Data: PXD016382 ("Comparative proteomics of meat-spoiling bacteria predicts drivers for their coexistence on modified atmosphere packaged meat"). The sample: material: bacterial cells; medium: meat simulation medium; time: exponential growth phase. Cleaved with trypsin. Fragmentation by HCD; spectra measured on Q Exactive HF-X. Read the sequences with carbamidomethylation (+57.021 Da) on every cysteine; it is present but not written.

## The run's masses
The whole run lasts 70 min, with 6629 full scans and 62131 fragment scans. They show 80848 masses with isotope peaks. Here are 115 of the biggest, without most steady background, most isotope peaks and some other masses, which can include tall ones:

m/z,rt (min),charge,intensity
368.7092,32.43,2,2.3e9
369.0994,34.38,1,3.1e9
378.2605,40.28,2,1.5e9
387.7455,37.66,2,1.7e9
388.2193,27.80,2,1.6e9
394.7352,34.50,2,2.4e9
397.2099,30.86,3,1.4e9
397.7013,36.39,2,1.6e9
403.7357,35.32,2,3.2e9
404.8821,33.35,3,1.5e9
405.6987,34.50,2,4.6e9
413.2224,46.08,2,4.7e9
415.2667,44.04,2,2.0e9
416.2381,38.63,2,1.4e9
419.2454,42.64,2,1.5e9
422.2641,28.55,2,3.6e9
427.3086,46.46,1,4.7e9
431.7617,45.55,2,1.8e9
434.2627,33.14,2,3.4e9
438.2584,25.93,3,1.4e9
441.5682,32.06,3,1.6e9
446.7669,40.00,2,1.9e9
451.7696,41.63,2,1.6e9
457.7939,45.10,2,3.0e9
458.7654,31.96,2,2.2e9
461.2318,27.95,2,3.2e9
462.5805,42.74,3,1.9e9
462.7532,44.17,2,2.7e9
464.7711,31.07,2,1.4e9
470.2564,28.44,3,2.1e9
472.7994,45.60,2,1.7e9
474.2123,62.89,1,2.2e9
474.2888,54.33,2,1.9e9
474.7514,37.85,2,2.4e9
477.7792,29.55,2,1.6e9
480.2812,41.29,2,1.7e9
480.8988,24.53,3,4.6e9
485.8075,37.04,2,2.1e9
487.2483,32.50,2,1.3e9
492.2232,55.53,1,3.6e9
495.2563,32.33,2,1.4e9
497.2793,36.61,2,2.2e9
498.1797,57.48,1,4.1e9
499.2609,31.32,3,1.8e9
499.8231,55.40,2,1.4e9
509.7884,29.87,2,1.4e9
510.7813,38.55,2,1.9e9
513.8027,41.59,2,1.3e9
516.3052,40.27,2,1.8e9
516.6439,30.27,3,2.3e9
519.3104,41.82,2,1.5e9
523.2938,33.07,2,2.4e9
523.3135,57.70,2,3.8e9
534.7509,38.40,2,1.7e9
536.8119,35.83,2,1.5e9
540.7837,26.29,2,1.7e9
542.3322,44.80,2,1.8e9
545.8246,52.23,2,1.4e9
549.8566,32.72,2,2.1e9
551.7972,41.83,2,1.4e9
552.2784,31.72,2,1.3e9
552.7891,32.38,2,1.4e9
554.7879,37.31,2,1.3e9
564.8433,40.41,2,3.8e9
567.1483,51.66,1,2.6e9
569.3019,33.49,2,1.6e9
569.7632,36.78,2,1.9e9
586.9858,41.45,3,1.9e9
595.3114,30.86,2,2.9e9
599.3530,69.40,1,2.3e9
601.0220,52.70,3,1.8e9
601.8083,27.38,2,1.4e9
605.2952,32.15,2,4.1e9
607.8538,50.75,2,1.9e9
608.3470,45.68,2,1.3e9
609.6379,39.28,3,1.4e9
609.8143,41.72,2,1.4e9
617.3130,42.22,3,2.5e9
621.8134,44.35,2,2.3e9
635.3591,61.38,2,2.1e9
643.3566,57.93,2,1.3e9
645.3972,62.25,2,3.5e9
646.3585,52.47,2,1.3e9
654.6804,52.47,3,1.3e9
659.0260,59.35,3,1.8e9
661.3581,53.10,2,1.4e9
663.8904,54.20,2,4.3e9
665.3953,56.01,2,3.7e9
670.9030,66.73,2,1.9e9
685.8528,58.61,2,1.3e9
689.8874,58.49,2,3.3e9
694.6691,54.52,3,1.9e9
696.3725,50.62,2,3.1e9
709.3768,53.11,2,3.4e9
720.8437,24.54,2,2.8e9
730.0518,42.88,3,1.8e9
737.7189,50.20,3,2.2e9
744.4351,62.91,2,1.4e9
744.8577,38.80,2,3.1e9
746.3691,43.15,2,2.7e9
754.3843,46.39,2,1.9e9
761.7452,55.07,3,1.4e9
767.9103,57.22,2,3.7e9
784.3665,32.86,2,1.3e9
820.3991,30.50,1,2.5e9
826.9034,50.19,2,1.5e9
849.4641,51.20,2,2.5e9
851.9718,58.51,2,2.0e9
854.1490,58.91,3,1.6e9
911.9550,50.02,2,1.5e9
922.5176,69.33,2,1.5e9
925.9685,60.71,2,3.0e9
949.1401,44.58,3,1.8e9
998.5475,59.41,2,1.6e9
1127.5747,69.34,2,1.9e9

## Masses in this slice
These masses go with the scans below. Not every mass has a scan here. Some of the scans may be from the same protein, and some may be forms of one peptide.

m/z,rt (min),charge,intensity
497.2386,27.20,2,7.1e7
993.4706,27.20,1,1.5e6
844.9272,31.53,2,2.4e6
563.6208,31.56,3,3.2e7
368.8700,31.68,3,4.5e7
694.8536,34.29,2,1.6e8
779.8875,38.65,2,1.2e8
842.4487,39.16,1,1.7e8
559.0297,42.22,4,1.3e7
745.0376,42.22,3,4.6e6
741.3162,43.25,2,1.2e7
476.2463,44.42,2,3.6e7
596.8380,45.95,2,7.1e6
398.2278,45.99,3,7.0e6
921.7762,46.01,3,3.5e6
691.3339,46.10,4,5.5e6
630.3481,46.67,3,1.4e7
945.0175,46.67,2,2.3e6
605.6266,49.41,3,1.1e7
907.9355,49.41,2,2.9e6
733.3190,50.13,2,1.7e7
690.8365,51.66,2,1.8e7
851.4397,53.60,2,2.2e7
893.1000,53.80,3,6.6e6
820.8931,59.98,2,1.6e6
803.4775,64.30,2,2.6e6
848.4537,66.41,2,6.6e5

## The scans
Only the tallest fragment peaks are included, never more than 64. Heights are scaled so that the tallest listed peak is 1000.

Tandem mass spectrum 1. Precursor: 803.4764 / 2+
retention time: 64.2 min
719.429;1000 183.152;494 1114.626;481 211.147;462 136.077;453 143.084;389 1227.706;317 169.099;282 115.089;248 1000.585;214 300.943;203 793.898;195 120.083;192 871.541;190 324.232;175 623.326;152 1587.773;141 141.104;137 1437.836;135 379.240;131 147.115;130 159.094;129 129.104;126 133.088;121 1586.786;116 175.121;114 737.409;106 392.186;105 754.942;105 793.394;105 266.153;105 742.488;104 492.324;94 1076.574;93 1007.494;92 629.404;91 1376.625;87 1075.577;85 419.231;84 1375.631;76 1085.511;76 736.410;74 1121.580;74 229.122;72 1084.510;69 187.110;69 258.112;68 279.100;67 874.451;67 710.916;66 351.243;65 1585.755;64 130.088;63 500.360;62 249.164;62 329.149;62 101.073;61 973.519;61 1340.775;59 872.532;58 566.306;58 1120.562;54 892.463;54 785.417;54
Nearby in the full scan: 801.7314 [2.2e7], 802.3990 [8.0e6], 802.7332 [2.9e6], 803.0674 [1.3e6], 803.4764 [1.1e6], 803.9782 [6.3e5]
Candidate: PAPLLNEEIEVILR (prob. 99%)
From: Transcription termination/antitermination protein NusG (nusG, A0AAW9JSK5)
Explained peaks: y12(2+) 719.429; y9 1114.626; y10 1227.706; b2 169.099; y8 1000.585; y7 871.541; int PLL 324.232; a2 141.104; y12 1437.836; b4 379.240; y1 175.121; y13(2+) 754.942; b3 266.153; y6 742.488; b5 492.324; y5 629.404; y12-NH3(2+) 710.916; a4 351.243; y4 500.360; y11 1340.775

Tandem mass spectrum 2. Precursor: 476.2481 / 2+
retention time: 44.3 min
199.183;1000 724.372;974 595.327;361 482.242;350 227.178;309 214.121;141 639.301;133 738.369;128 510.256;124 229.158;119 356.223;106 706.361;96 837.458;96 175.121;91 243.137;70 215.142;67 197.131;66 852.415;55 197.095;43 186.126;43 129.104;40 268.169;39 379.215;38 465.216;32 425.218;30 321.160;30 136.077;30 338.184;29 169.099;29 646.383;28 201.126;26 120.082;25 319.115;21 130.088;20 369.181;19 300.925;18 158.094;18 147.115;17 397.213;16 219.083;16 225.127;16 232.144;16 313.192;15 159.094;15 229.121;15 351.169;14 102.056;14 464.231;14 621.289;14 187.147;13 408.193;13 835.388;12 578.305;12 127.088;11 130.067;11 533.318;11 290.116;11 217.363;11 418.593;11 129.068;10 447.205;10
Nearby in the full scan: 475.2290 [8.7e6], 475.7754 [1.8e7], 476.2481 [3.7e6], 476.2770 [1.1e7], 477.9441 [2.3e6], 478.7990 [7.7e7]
Candidate: VNVEMFGR (prob. 99%)
From: Transcription termination/antitermination protein NusG (nusG, A0AAW9JSK5)
Explained peaks: b2 214.121; y5 639.301; y6 738.369; y4 510.256; y1 175.121; y7 852.415; b2-NH3 197.095; a2 186.126; y3 379.215; imm(F) 120.082; y1-NH3 158.094; y2 232.144; b3 313.192; imm(E) 102.056; y5-H2O 621.289; y7-NH3 835.388
Probably co-isolated: LIEIGSYR (2+), giving b2 227.178; y2 338.184; b3 356.223; y3 425.218; y4 482.242; y5 595.327; y6 724.372; y7 837.458

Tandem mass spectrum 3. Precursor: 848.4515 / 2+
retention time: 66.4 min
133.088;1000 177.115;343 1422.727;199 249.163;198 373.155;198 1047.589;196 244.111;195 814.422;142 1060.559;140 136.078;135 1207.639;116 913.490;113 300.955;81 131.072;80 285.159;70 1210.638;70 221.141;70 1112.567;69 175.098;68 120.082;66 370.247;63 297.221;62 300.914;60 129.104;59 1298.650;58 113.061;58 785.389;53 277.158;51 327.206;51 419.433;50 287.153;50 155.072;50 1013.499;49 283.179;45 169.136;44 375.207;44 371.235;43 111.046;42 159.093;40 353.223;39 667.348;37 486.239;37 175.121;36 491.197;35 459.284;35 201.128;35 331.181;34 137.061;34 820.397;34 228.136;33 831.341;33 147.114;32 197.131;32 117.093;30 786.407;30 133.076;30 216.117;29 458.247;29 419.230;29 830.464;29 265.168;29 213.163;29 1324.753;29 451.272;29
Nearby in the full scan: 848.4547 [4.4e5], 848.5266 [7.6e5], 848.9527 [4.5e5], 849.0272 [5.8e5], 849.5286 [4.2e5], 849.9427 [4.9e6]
Candidate: GGIGLWVDIGTEGFFK (prob. 90%)
From: 3-keto-disaccharide hydrolase domain-containing protein (RAK27_09725, A0AAW9JTQ1)
Explained peaks: b4 285.159; y10 1112.567; imm(F) 120.082; y1-H2O 129.104; y11 1298.650; y7 785.389; y2-NH3 277.158; y9 1013.499; imm(W) 159.093; b3 228.136; y1 147.114

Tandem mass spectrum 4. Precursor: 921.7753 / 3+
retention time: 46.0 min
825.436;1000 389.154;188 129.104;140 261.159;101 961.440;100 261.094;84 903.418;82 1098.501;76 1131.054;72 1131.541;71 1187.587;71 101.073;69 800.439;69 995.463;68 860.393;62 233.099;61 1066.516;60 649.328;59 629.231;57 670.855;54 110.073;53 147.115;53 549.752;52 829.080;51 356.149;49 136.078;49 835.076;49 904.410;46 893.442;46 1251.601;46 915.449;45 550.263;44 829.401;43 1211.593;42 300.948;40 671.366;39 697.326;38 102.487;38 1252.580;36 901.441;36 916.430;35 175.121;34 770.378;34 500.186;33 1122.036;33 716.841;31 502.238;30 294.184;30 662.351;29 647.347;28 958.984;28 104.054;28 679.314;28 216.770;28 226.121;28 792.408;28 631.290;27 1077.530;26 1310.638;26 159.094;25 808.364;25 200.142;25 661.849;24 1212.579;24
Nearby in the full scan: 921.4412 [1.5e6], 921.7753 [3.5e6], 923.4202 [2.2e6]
Candidate: MEQIESEKQWYVLHTYSGYENK with an M+1 precursor (prob. 99%)
From: Transcription termination/antitermination protein NusG (nusG, A0AAW9JSK5)
Explained peaks: b3 389.154; y1-H2O 129.104; y2 261.159; y8 961.440; b2 261.094; y9 1098.501; y18(2+) 1131.054; y19(2+) 1187.587; imm(Q) 101.073; y7 860.393; a2 233.099; y17(2+) 1066.516; imm(H) 110.073; y1 147.115; y9(2+) 549.752; imm(Y) 136.078; y20(2+) 1251.601; parent-H2O(3+) 915.449; y10 1211.593; y6 697.326; b14(2+) 901.441; y18-H2O(2+) 1122.036; b4 502.238; imm(M) 104.054; y6-H2O 679.314; b5 631.290; y11 1310.638; imm(W) 159.094

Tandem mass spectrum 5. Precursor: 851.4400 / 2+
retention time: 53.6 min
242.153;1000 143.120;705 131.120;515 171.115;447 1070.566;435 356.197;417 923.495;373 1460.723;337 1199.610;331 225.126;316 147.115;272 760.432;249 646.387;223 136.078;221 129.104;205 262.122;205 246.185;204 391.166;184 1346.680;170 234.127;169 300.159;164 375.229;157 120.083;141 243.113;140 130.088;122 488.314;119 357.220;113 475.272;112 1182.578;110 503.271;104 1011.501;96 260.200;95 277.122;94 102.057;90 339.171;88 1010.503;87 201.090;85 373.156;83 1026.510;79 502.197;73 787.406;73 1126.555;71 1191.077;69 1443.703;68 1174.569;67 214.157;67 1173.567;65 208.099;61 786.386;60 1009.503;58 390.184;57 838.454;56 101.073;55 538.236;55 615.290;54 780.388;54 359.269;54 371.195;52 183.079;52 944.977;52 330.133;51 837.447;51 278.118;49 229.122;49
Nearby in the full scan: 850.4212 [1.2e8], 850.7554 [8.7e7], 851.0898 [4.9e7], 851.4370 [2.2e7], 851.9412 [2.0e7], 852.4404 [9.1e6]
Candidate: LQNFEFYNGTIEVK (prob. 99%)
From: 3-keto-disaccharide hydrolase domain-containing protein (RAK27_09725, A0AAW9JTQ1)
Explained peaks: b2 242.153; y9 1070.566; b3 356.197; y8 923.495; y12 1460.723; y10 1199.610; b2-NH3 225.126; y1 147.115; y7 760.432; y6 646.387; imm(Y) 136.078; y1-H2O 129.104; int NF 262.122; y2 246.185; int NFE 391.166; y11 1346.680; int NF-CO 234.127; y3 375.229; imm(F) 120.083; int QN 243.113; y1-NH3 130.088; y4 488.314; y3-H2O 357.220; a4 475.272; y10-NH3 1182.578; b4 503.271; int FE 277.122; imm(E) 102.057; b3-NH3 339.171; int NFE-H2O 373.156; y12-NH3 1443.703; a2 214.157; y13-NH3(2+) 786.386; int QNF 390.184; imm(Q) 101.073; int NFEF 538.236; b5-NH3 615.290; int YN 278.118; int EV 229.122

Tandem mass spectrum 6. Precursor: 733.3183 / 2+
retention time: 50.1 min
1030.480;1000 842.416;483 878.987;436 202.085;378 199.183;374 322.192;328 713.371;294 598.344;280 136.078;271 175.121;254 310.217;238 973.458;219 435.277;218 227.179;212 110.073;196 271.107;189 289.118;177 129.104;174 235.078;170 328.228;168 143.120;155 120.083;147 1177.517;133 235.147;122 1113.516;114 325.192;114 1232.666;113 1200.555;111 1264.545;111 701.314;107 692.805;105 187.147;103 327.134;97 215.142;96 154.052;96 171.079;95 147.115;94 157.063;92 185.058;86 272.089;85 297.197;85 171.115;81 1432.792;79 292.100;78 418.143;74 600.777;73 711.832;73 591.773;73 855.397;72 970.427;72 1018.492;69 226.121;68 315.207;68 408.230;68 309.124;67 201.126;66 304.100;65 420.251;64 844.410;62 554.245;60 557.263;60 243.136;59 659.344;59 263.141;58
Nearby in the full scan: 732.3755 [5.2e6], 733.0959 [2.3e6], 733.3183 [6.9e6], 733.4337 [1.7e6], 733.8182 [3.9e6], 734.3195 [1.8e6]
Candidate: SNSM[+15.9949]GMEDYIFR (prob. 99%)
From: Transcription termination/antitermination protein NusG (nusG, A0AAW9JSK5)
Explained peaks: y8 1030.480; y6 842.416; b2 202.085; y2 322.192; y5 713.371; y4 598.344; imm(Y) 136.078; y1 175.121; y7 973.458; y3 435.277; b3-H2O 271.107; b3 289.118; int SM[+15.9949] 235.078; imm(F) 120.083; y9 1177.517; y9-CH4SO 1113.516; y10-CH4SO 1200.555; y10 1264.545; parent-CH4SO(2+) 701.314; b2-NH3 185.058; b3-NH3 272.089; int SM[+15.9949]G 292.100; b4-H2O 418.143

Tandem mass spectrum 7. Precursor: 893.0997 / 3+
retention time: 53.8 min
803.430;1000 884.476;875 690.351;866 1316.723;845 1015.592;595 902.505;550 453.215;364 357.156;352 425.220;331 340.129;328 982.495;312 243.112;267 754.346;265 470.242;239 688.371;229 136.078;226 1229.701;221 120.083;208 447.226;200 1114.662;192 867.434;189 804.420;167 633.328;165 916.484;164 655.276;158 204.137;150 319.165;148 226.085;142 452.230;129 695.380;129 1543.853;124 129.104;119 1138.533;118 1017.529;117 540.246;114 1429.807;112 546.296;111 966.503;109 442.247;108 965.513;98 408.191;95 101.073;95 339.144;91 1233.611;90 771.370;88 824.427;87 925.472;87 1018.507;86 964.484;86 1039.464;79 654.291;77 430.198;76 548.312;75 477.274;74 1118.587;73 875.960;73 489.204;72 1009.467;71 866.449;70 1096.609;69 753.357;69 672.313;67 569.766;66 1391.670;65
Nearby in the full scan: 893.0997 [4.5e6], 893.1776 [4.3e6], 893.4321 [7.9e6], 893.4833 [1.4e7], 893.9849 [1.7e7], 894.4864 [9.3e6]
Candidate: KEYFQDNNVFSADTTLDGEDVLR with an M+1 precursor (prob. 90%)
From: 3-keto-disaccharide hydrolase domain-containing protein (RAK27_09725, A0AAW9JTQ1)
Explained peaks: y6 688.371; imm(Y) 136.078; imm(F) 120.083; y16-H2O(2+) 867.434; y8 916.484; b9 1138.533; y9 1017.529; imm(Q) 101.073; y11 1233.611; b8 1039.464; y10 1118.587; b9(2+) 569.766; y13 1391.670

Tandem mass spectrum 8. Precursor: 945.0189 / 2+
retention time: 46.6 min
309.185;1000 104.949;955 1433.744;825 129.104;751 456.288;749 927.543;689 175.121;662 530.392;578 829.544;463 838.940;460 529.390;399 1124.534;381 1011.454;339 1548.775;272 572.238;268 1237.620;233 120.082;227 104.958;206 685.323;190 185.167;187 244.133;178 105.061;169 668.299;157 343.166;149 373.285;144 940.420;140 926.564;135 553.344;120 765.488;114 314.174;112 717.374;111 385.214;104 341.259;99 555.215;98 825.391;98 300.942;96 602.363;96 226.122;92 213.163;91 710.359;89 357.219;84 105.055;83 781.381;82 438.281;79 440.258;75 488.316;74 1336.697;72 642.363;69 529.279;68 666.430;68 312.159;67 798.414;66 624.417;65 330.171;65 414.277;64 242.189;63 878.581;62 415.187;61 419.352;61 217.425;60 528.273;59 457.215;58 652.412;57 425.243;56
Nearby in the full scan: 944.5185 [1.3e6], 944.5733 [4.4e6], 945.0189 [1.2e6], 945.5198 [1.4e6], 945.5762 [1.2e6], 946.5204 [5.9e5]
Candidate: VIKDPVILADDEATYAR (prob. 99%)
From: 3-keto-disaccharide hydrolase domain-containing protein (RAK27_09725, A0AAW9JTQ1)
Explained peaks: y13 1433.744; b4 456.288; y1 175.121; y15(2+) 838.940; y10 1124.534; y9 1011.454; y14 1548.775; y11 1237.620; a2 185.167; y8 940.420; b5 553.344; b7 765.488; y13(2+) 717.374; b3 341.259; y7 825.391; b2 213.163; y6 710.359; int IKD 357.219; b4-H2O 438.281; int KDPV 440.258; y12 1336.697; int DPV 312.159; a6 624.417; b8 878.581; int LADD 415.187; b6 652.412; int DPVI 425.243

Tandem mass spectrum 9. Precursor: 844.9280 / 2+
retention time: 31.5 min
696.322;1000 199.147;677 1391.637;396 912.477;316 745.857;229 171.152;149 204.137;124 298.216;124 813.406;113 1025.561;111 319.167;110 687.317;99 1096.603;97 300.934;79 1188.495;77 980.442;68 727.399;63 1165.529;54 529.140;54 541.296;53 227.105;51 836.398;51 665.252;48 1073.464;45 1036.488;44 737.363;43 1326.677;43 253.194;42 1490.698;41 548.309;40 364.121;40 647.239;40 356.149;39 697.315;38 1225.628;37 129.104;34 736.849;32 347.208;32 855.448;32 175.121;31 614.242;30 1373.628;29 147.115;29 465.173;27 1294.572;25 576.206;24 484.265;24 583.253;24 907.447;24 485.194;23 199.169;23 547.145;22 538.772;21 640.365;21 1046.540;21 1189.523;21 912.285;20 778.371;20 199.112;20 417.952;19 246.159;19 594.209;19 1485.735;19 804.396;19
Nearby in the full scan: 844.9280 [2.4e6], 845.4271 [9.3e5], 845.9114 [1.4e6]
Candidate: VVVPEEEETETKN[+0.9840]GK (prob. 99%)
From: Transcription termination/antitermination protein NusG (nusG, A0AAW9JSK5)
Explained peaks: y12(2+) 696.322; b2 199.147; y12 1391.637; y13(2+) 745.857; a2 171.152; y2 204.137; b3 298.216; y3 319.167; y12-H2O(2+) 687.317; y10 1165.529; int PE 227.105; y9 1036.488; y13 1490.698; y5 548.309; int PEE 356.149; y1-H2O 129.104; y13-H2O(2+) 736.849; int PEEEE 614.242; y12-H2O 1373.628; y1 147.115; y11 1294.572; y8 907.447; int PEEE 485.194; int PE-CO 199.112

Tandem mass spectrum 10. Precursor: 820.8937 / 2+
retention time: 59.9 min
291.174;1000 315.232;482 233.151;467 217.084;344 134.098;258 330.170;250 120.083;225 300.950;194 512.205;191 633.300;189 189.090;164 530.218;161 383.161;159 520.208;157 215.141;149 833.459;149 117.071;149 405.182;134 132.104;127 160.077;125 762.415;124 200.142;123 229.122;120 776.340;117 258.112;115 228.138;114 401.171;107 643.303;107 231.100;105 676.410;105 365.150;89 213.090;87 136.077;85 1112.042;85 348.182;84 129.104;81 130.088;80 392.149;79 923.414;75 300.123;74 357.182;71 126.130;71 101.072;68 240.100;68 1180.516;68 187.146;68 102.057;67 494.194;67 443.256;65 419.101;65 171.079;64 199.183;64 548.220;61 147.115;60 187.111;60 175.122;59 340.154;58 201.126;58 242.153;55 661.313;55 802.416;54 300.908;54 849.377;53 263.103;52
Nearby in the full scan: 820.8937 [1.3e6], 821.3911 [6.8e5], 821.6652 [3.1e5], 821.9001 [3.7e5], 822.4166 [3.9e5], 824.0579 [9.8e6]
Candidate: ETSTELDFEQIDTL (prob. 99%)
From: Transcription termination/antitermination protein NusG (nusG, A0AAW9JSK5)
Explained peaks: y2 233.151; y3-H2O 330.170; imm(F) 120.083; b5-H2O 530.218; int DFEQ 520.208; y2-H2O 215.141; int FEQ 405.182; y1 132.104; b7 776.340; b4-H2O 401.171; b6-H2O 643.303; b2 231.100; b2-H2O 213.090; y3 348.182; int DFE 392.149; b8 923.414; b3-H2O 300.123; int QID 357.182; imm(Q) 101.072; b10 1180.516; a1 102.057; y4-H2O 443.256; b6 661.313

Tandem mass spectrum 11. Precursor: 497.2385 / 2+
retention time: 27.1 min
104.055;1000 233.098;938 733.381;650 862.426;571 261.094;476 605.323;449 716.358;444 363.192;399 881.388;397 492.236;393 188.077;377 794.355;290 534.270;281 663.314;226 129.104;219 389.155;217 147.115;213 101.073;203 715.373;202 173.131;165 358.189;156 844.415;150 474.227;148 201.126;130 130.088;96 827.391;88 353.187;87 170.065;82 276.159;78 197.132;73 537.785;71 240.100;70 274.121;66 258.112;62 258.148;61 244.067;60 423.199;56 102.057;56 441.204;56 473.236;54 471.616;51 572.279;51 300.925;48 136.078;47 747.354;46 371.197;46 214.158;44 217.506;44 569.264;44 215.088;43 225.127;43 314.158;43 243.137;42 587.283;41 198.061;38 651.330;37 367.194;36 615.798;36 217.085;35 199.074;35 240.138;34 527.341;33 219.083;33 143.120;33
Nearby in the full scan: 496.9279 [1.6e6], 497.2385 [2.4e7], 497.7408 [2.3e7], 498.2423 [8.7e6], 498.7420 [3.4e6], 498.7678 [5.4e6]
Candidate: MEQIESEK (prob. 99%)
From: Transcription termination/antitermination protein NusG (nusG, A0AAW9JSK5)
Explained peaks: imm(M) 104.055; a2 233.098; y6 733.381; y7 862.426; b2 261.094; y5 605.323; y6-NH3 716.358; y3 363.192; y4 492.236; y1-H2O 129.104; b3 389.155; y1 147.115; imm(Q) 101.073; y6-H2O 715.373; y6-H2O(2+) 358.189; y7-H2O 844.415; y4-H2O 474.227; y1-NH3 130.088; int EQI-H2O 353.187; y2 276.159; int EQ-H2O 240.100; int EQ 258.112; y2-H2O 258.148; y7-NH3(2+) 423.199; imm(E) 102.057; int EQI 371.197; int IE-H2O 225.127; int IE 243.137; y6(2+) 367.194; int ES 217.085; int ES-H2O 199.074

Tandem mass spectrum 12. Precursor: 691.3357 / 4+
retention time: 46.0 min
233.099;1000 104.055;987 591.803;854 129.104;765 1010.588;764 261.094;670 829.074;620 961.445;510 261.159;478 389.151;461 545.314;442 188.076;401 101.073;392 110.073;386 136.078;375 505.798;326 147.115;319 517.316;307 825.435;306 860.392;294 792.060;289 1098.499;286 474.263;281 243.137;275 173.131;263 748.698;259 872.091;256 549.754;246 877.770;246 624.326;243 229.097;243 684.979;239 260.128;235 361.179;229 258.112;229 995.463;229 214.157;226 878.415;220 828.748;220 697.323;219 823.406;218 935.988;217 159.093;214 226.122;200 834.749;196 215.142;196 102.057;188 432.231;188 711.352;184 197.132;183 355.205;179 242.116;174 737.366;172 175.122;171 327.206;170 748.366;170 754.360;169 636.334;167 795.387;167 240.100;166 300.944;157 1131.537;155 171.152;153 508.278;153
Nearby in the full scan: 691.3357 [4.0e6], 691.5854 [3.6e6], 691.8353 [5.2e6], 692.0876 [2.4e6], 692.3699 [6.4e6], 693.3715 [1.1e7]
Against scan 11, this peptide measures about 1768.85 Da heavier. Recurring here: scan 11's b2, b3 and y1.
Candidate: MEQIESEKQWYVLHTYSGYENK (prob. 99%)
From: Transcription termination/antitermination protein NusG (nusG, A0AAW9JSK5)
Explained peaks: a2 233.099; imm(M) 104.055; y1-H2O 129.104; b2 261.094; y8 961.445; y2 261.159; b3 389.151; imm(Q) 101.073; imm(H) 110.073; imm(Y) 136.078; y1 147.115; y7 860.392; y19(3+) 792.060; y9 1098.499; y9(2+) 549.754; y21(3+) 877.770; y6 697.323; imm(W) 159.093; y20(3+) 834.749; imm(E) 102.057; y17(3+) 711.352; y12(2+) 737.366; y18(3+) 754.360

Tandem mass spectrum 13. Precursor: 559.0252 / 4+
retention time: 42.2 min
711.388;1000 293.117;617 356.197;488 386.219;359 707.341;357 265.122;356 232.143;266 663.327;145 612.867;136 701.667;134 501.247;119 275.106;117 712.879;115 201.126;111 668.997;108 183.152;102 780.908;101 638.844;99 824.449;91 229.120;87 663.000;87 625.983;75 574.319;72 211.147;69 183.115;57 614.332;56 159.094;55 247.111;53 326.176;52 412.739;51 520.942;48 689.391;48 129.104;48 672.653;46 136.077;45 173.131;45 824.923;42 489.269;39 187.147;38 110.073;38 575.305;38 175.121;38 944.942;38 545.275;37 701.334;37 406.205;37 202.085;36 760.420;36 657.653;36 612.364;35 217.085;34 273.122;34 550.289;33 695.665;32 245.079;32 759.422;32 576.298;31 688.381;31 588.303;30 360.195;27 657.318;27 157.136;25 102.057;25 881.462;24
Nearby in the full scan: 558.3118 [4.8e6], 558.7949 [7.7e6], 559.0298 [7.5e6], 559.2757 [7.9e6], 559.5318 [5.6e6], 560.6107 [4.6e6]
Candidate: IDENNSHFEGIYIRPTN[+0.9840]GR (prob. 90%)
From: 3-keto-disaccharide hydrolase domain-containing protein (RAK27_09725, A0AAW9JTQ1)
Explained peaks: y18(3+) 707.341; y2 232.143; a2 201.126; y17(3+) 668.997; y13(2+) 780.908; y11(2+) 638.844; b2 229.120; y16(3+) 625.983; y10(2+) 574.319; y13(3+) 520.942; imm(Y) 136.077; y8(2+) 489.269; imm(H) 110.073; y1 175.121; y5 545.275; imm(E) 102.057

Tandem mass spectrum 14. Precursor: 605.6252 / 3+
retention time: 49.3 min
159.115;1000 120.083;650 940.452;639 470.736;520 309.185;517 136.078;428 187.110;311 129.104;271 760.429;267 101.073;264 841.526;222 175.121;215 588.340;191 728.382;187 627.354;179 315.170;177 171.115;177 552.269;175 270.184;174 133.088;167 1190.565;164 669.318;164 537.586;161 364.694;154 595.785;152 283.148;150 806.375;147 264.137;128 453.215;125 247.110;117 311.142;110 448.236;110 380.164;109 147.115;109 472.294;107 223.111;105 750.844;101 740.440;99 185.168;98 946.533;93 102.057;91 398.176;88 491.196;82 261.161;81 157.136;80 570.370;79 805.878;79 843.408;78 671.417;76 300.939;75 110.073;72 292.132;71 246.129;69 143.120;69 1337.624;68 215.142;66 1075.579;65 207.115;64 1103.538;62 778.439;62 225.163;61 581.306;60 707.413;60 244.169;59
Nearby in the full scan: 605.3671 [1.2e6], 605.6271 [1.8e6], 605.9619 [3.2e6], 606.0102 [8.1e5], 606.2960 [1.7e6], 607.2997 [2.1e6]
Candidate: SVQYFSYPDFKYDR (prob. 99%)
From: 3-keto-disaccharide hydrolase domain-containing protein (RAK27_09725, A0AAW9JTQ1)
Explained peaks: a2 159.115; imm(F) 120.083; y7(2+) 470.736; imm(Y) 136.078; b2 187.110; imm(Q) 101.073; y1 175.121; y5 728.382; b3 315.170; y8(2+) 552.269; y9 1190.565; y10(2+) 669.318; y5(2+) 364.694; y9(2+) 595.785; int YF-CO 283.148; y12-NH3(2+) 806.375; int QY-CO 264.137; y3 453.215; int YF 311.142; int YFS-H2O 380.164; y11(2+) 750.844; int YFS 398.176; y12-H2O(2+) 805.878; y6 843.408; int QY 292.132; y10 1337.624; y8 1103.538; y4 581.306

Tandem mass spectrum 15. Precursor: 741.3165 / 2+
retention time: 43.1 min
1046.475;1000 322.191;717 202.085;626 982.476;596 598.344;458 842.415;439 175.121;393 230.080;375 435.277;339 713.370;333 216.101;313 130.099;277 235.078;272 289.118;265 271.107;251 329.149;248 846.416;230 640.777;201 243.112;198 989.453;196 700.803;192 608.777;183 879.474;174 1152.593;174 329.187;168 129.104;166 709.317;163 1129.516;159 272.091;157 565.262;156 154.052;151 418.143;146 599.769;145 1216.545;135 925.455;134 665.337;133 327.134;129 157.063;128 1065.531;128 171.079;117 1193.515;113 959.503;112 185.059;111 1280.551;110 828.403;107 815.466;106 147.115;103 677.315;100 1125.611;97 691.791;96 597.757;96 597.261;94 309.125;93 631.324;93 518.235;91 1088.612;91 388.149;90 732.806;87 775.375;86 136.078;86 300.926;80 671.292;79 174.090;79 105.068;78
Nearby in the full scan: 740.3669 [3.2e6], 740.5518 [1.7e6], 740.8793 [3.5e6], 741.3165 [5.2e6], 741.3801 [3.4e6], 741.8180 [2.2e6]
Relative to scan 6, the neutral mass is about 16.00 Da heavier. Recurring here: scan 6's b2, b3, y1, y2, y3, y4, y5 and y6. Shifted by that mass: that scan's y7 to 989.453, y8 to 1046.475, y9 to 1193.515, y10 to 1280.551.
Candidate: SNSM[+15.9949]GM[+15.9949]EDYIFR (prob. 99%)
From: Transcription termination/antitermination protein NusG (nusG, A0AAW9JSK5)
Explained peaks: y8 1046.475; y2 322.191; b2 202.085; y8-CH4SO 982.476; y4 598.344; y6 842.415; y1 175.121; y3 435.277; y5 713.370; int SM[+15.9949] 235.078; b3 289.118; b3-H2O 271.107; y10(2+) 640.777; y7 989.453; y10-CH4SO(2+) 608.777; parent-CH4SO(2+) 709.317; y9-CH4SO 1129.516; b3-NH3 272.091; y9-CH4SO(2+) 565.262; b4-H2O 418.143; y10-CH4SO 1216.545; y7-CH4SO 925.455; y9 1193.515; b2-NH3 185.059; y10 1280.551; y9(2+) iso1 597.757; y9(2+) 597.261; parent-NH3(2+) 732.806; imm(Y) 136.078; a2 174.090

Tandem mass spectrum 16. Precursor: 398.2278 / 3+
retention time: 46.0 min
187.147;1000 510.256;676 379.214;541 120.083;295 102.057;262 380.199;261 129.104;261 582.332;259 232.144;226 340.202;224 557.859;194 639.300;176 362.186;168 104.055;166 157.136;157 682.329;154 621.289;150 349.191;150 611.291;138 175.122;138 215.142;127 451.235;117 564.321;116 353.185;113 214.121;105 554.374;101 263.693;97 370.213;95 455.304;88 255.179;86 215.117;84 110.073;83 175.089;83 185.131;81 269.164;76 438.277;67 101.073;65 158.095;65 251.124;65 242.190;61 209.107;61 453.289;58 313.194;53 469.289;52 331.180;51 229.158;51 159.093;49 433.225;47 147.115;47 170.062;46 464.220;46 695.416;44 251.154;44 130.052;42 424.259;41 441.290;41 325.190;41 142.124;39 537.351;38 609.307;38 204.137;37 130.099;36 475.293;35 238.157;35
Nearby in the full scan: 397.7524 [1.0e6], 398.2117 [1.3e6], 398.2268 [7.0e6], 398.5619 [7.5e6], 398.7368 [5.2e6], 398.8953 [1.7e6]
Against scan 2, the neutral mass is about 241.18 Da heavier. The peaks in common include scan 2's y1, y2, y3, y4 and y5. Shifted by that mass: that scan's b2 to 455.304 (b4 here), b3 to 554.374 (b5 here).
Candidate: LKVNVEMFGR (prob. 99%)
From: Transcription termination/antitermination protein NusG (nusG, A0AAW9JSK5)
Explained peaks: y4 510.256; y3 379.214; imm(F) 120.083; imm(E) 102.057; y2 232.144; y5 639.300; y3-NH3 362.186; imm(M) 104.055; y5-H2O 621.289; y1 175.122; b5 554.374; b4 455.304; y2-NH3 215.117; b4-NH3 438.277; y1-NH3 158.095; b2 242.190; int VNV 313.194; int KVNV 441.290; b5-NH3 537.351

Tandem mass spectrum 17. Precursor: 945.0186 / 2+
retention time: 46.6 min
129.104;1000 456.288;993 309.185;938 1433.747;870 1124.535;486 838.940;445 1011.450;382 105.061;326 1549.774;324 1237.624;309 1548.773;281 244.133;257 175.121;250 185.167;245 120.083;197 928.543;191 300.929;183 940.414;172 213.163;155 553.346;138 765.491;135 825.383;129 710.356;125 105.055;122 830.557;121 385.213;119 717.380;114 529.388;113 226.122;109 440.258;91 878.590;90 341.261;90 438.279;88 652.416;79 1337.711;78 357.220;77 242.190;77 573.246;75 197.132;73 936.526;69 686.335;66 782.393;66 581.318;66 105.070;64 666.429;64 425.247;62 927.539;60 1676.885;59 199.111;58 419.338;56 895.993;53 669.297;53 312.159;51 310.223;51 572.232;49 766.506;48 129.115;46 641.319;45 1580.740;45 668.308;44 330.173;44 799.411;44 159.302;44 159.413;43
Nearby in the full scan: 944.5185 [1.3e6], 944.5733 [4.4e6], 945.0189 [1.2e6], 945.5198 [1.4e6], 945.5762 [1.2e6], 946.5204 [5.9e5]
Same precursor as scan 8 and at about the same time. Shared peaks include that scan's y8, y9, y10, y11, y13, y13(2+), y14 and y15(2+).
Candidate: VIKDPVILADDEATYAR (prob. 99%)
From: 3-keto-disaccharide hydrolase domain-containing protein (RAK27_09725, A0AAW9JTQ1)
Explained peaks: b4 456.288; y13 1433.747; y10 1124.535; y15(2+) 838.940; y9 1011.450; y14 iso1 1549.774; y11 1237.624; y14 1548.773; int KD 244.133; y1 175.121; a2 185.167; y8 940.414; b2 213.163; b5 553.346; b7 765.491; y7 825.383; y6 710.356; y13(2+) 717.380; int KDPV 440.258; b8 878.590; b3 341.261; b4-H2O 438.279; b6 652.416; int IKD 357.220; int IK 242.190; int PV 197.132; int DPVI 425.247; y15 1676.885; int DPV 312.159; imm(R) 129.115

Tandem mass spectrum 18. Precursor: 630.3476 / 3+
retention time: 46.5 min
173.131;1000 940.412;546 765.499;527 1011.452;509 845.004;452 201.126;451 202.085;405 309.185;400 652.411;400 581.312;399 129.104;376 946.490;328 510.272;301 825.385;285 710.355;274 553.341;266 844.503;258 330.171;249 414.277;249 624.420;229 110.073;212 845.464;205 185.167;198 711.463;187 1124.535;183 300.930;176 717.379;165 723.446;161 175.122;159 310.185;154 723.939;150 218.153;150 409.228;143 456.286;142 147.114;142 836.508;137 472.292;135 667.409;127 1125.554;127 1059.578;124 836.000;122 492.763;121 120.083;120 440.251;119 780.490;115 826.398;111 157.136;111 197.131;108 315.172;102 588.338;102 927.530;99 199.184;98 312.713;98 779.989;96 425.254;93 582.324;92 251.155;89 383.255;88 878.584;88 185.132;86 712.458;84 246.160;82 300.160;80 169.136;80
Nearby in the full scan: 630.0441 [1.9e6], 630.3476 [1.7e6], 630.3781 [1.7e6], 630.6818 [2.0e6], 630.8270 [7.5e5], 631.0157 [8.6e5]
Same neutral mass as scan 17, in a different charge state and at about the same time. Shared peaks include scan 17's b8, y1, y6, y7, y8, y9, y10 and y13(2+).
Candidate: VIKDPVILADDEATYAR (prob. 99%)
From: 3-keto-disaccharide hydrolase domain-containing protein (RAK27_09725, A0AAW9JTQ1)
Explained peaks: y8 940.412; b7 765.499; y9 1011.452; b6 652.411; y5 581.312; y4 510.272; y7 825.385; y6 710.355; b5 553.341; a2 185.167; y10 1124.535; y13(2+) 717.379; y1 175.122; y3 409.228; b4 456.286; b7(2+) 383.255; b8 878.584; y2 246.160; int LAD 300.160
Probably co-isolated: TVEILKQDLHSPLPVAK (3+), giving y1 147.114; b2 201.126; y2 218.153; b3 330.171; y4 414.277; y6 624.420; b8 927.530

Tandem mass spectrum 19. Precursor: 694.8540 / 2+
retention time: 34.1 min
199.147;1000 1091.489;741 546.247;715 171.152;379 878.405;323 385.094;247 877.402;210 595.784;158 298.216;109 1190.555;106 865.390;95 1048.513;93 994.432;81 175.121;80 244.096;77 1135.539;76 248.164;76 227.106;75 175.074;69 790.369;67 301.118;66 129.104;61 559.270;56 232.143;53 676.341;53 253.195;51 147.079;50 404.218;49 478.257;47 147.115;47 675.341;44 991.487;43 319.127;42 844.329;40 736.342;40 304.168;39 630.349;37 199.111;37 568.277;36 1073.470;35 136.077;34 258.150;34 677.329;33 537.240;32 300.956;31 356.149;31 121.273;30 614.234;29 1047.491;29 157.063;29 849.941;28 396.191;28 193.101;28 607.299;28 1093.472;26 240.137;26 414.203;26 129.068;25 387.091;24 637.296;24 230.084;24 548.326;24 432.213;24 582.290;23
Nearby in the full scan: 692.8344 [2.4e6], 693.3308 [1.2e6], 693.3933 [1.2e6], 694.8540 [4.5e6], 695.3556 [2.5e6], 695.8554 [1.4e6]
Against scan 9, this peptide measures about 300.15 Da lighter. Recurring here: scan 9's b2, b3 and y1. Moved by the same mass: that scan's y5 to 248.164 (y2 here), y8 to 607.299 (y5 here), y9 to 736.342 (y6 here), y10 to 865.390 (y7 here), y11 to 994.432 (y8 here).
Candidate: VVVPEEEETETK (prob. 99%)
From: Transcription termination/antitermination protein NusG (nusG, A0AAW9JSK5)
Explained peaks: b2 199.147; y9 1091.489; y9(2+) 546.247; a2 171.152; y10(2+) 595.784; b3 298.216; y10 1190.555; y7 865.390; y8 994.432; y2 248.164; int PE 227.106; y1-H2O 129.104; y4 478.257; y1 147.115; y6 736.342; int PE-CO 199.111; y9-H2O 1073.470; y9-H2O(2+) 537.240; int PEE 356.149; int PEEEE 614.234; y5 607.299

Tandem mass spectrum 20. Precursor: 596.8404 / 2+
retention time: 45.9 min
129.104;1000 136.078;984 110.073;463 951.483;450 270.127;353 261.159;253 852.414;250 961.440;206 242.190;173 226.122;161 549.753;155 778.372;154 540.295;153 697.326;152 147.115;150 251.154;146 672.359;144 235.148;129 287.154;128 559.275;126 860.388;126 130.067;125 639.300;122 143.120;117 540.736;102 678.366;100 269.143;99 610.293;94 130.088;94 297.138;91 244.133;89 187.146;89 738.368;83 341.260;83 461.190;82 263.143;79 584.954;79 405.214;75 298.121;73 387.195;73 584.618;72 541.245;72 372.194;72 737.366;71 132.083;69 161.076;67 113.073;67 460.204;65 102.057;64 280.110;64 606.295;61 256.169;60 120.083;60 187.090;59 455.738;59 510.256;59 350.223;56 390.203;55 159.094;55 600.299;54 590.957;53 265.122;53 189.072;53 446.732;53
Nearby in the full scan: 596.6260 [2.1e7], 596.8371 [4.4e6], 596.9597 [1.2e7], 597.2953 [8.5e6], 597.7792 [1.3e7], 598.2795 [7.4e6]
The same neutral mass as scan 16, at another charge and at about the same time. Shared peaks include that scan's b2, y4 and y5.
Candidate: LKVNVEMFGR (prob. 99%)
From: Transcription termination/antitermination protein NusG (nusG, A0AAW9JSK5)
Explained peaks: y8 951.483; y7 852.414; b2 242.190; y9(2+) 540.295; y5 639.300; y6 738.368; b3 341.260; imm(E) 102.057; imm(F) 120.083; y4 510.256
Probably co-isolated: QWYVLHTYSGYENK (3+), giving y1 147.115; y2 261.159; y3 390.203; y5 610.293; y6 697.326; y7 860.388; y8 961.440

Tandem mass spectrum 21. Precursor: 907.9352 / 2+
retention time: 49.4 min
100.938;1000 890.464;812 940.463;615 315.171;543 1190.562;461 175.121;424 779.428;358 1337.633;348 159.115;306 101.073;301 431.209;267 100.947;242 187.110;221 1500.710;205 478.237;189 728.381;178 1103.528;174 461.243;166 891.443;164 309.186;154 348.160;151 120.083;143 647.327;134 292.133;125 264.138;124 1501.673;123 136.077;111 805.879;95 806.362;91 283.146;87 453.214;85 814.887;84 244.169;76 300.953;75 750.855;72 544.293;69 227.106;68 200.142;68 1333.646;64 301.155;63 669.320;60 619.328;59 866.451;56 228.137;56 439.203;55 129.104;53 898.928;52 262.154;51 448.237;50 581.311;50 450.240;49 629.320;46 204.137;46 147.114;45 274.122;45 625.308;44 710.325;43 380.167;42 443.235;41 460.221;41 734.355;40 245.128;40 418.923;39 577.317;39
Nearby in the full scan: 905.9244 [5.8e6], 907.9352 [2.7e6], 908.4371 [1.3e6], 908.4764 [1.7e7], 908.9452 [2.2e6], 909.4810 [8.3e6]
Same neutral mass as scan 14, in a different charge state and at about the same time. Recurring here: scan 14's y3, y4, y5, y8, y9, y10, y10(2+) and y11(2+).
Candidate: SVQYFSYPDFKYDR (prob. 99%)
From: 3-keto-disaccharide hydrolase domain-containing protein (RAK27_09725, A0AAW9JTQ1)
Explained peaks: y7 940.463; b3 315.171; y9 1190.562; y1 175.121; y10 1337.633; a2 159.115; imm(Q) 101.073; b2 187.110; y11 1500.710; b4 478.237; y5 728.381; y8 1103.528; int SYP 348.160; imm(F) 120.083; int QY 292.133; int QY-CO 264.138; imm(Y) 136.077; y12-H2O(2+) 805.879; y12-NH3(2+) 806.362; y3 453.214; y12(2+) 814.887; y11(2+) 750.855; int VQ-CO 200.142; y10(2+) 669.320; int VQ 228.137; int QYF 439.203; parent-H2O(2+) 898.928; y4 581.311; a4 450.240; b5 625.308; b4-H2O 460.221

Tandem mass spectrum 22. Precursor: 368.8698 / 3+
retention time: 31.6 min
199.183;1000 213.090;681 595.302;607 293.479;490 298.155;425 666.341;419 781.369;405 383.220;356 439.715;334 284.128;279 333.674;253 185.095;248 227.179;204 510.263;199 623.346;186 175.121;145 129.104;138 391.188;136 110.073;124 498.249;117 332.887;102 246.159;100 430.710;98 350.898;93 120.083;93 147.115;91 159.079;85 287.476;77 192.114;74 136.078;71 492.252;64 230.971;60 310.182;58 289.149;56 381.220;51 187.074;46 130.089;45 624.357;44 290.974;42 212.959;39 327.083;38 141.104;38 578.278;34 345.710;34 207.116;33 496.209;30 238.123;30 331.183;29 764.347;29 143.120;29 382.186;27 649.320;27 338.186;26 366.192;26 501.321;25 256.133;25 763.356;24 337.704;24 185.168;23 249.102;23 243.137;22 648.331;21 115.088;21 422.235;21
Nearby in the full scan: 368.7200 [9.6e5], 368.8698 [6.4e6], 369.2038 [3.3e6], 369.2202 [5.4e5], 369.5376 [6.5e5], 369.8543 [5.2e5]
Candidate: LLPDAPDHAR (prob. 99%)
From: 3-keto-disaccharide hydrolase domain-containing protein (RAK27_09725, A0AAW9JTQ1)
Explained peaks: a2 199.183; int PD 213.090; y5 595.302; y8(3+) 293.479; y5(2+) 298.155; y6 666.341; y7 781.369; y3 383.220; y8(2+) 439.715; int PDA 284.128; y6(2+) 333.674; int PD-CO 185.095; b2 227.179; y1 175.121; y7(2+) 391.188; imm(H) 110.073; y4 498.249; y2 246.159; y8-H2O(2+) 430.710; int DA-CO 159.079; y3(2+) 192.114; y5-H2O(2+) 289.149; int DA 187.074; y5-NH3 578.278; int PDAPD 496.209; y7-NH3 764.347; y7-H2O(2+) 382.186; y6-NH3 649.320; y3-NH3 366.192; y7-H2O 763.356; y6-H2O 648.331

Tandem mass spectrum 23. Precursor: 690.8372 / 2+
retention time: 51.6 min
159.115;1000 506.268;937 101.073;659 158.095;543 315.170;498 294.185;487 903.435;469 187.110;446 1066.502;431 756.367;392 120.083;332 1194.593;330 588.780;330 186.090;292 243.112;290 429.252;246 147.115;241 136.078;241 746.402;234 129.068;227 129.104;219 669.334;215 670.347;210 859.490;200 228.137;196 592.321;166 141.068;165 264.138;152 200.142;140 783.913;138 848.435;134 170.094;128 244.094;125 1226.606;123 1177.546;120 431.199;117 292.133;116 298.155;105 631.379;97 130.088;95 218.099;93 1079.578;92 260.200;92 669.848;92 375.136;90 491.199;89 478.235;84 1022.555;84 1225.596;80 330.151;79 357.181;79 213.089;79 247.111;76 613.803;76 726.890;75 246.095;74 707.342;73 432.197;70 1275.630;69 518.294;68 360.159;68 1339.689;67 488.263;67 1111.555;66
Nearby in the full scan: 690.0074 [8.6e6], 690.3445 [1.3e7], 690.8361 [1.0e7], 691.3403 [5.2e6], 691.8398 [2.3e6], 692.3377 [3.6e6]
Against scan 14, this peptide measures about 434.19 Da lighter. Recurring here: that scan's b2 and b3. Moved by the same mass: scan 14's y4 to 147.115 (y1 here), y5 to 294.185 (y2 here), y8 to 669.334 (y5 here), y9 to 756.367 (y6 here), y10 to 903.435 (y7 here).
Candidate: SVQYFSYPDFK (prob. 99%)
From: 3-keto-disaccharide hydrolase domain-containing protein (RAK27_09725, A0AAW9JTQ1)
Explained peaks: a2 159.115; y4 506.268; imm(Q) 101.073; b3 315.170; y2 294.185; y7 903.435; b2 187.110; y8 1066.502; y6 756.367; imm(F) 120.083; y9-H2O(2+) 588.780; y1 147.115; imm(Y) 136.078; y1-H2O 129.104; y5 669.334; int VQ 228.137; int QY-CO 264.138; int VQ-CO 200.142; y9-NH3 1177.546; int QY 292.133; y1-NH3 130.088; b4 478.235; int PD 213.089; y10-H2O 1275.630; int PDF 360.159

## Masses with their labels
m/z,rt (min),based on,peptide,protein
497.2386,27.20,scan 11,MEQIESEK,nusG
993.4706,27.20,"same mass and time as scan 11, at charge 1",MEQIESEK,nusG
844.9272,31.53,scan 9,VVVPEEEETETKN[+0.9840]GK,nusG
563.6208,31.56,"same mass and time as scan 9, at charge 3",VVVPEEEETETKN[+0.9840]GK,nusG
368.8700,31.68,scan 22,LLPDAPDHAR,3-keto-disaccharide hydrolase domain-containing protein (A0AAW9JTQ1)
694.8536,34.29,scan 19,VVVPEEEETETK,nusG
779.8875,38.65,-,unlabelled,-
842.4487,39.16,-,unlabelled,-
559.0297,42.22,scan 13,IDENNSHFEGIYIRPTN[+0.9840]GR,3-keto-disaccharide hydrolase domain-containing protein (A0AAW9JTQ1)
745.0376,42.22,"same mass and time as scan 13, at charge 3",IDENNSHFEGIYIRPTN[+0.9840]GR,3-keto-disaccharide hydrolase domain-containing protein (A0AAW9JTQ1)
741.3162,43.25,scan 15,SNSM[+15.9949]GM[+15.9949]EDYIFR,nusG
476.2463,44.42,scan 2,VNVEMFGR,nusG
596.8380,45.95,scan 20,LKVNVEMFGR,nusG
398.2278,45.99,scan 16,LKVNVEMFGR,nusG
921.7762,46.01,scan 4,MEQIESEKQWYVLHTYSGYENK with an M+1 precursor,nusG
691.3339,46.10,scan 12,MEQIESEKQWYVLHTYSGYENK,nusG
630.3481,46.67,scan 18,VIKDPVILADDEATYAR,3-keto-disaccharide hydrolase domain-containing protein (A0AAW9JTQ1)
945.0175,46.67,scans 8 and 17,VIKDPVILADDEATYAR,3-keto-disaccharide hydrolase domain-containing protein (A0AAW9JTQ1)
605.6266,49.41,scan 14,SVQYFSYPDFKYDR,3-keto-disaccharide hydrolase domain-containing protein (A0AAW9JTQ1)
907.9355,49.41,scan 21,SVQYFSYPDFKYDR,3-keto-disaccharide hydrolase domain-containing protein (A0AAW9JTQ1)
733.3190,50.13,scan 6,SNSM[+15.9949]GMEDYIFR,nusG
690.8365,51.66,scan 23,SVQYFSYPDFK,3-keto-disaccharide hydrolase domain-containing protein (A0AAW9JTQ1)
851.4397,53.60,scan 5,LQNFEFYNGTIEVK,3-keto-disaccharide hydrolase domain-containing protein (A0AAW9JTQ1)
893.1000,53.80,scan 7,KEYFQDNNVFSADTTLDGEDVLR with an M+1 precursor,3-keto-disaccharide hydrolase domain-containing protein (A0AAW9JTQ1)
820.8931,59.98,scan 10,ETSTELDFEQIDTL,nusG
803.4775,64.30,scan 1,PAPLLNEEIEVILR,nusG
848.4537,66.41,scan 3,GGIGLWVDIGTEGFFK,3-keto-disaccharide hydrolase domain-containing protein (A0AAW9JTQ1)

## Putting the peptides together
- Scans 1, 2, 4, 6, 9, 10, 11, 12, 15, 16, 19 and 20: 9 peptides of Transcription termination/antitermination protein NusG (nusG, A0AAW9JSK5). These scans cover residues 1-22, 31-57, 103-116 and 159-182 of its 182 residues.
- Scans 3, 5, 7, 8, 13, 14, 17, 18, 21, 22 and 23: 8 peptides of 3-keto-disaccharide hydrolase domain-containing protein (RAK27_09725, A0AAW9JTQ1). These scans cover residues 8-61, 66-75, 84-102, 112-125 and 182-197 of its 204 residues.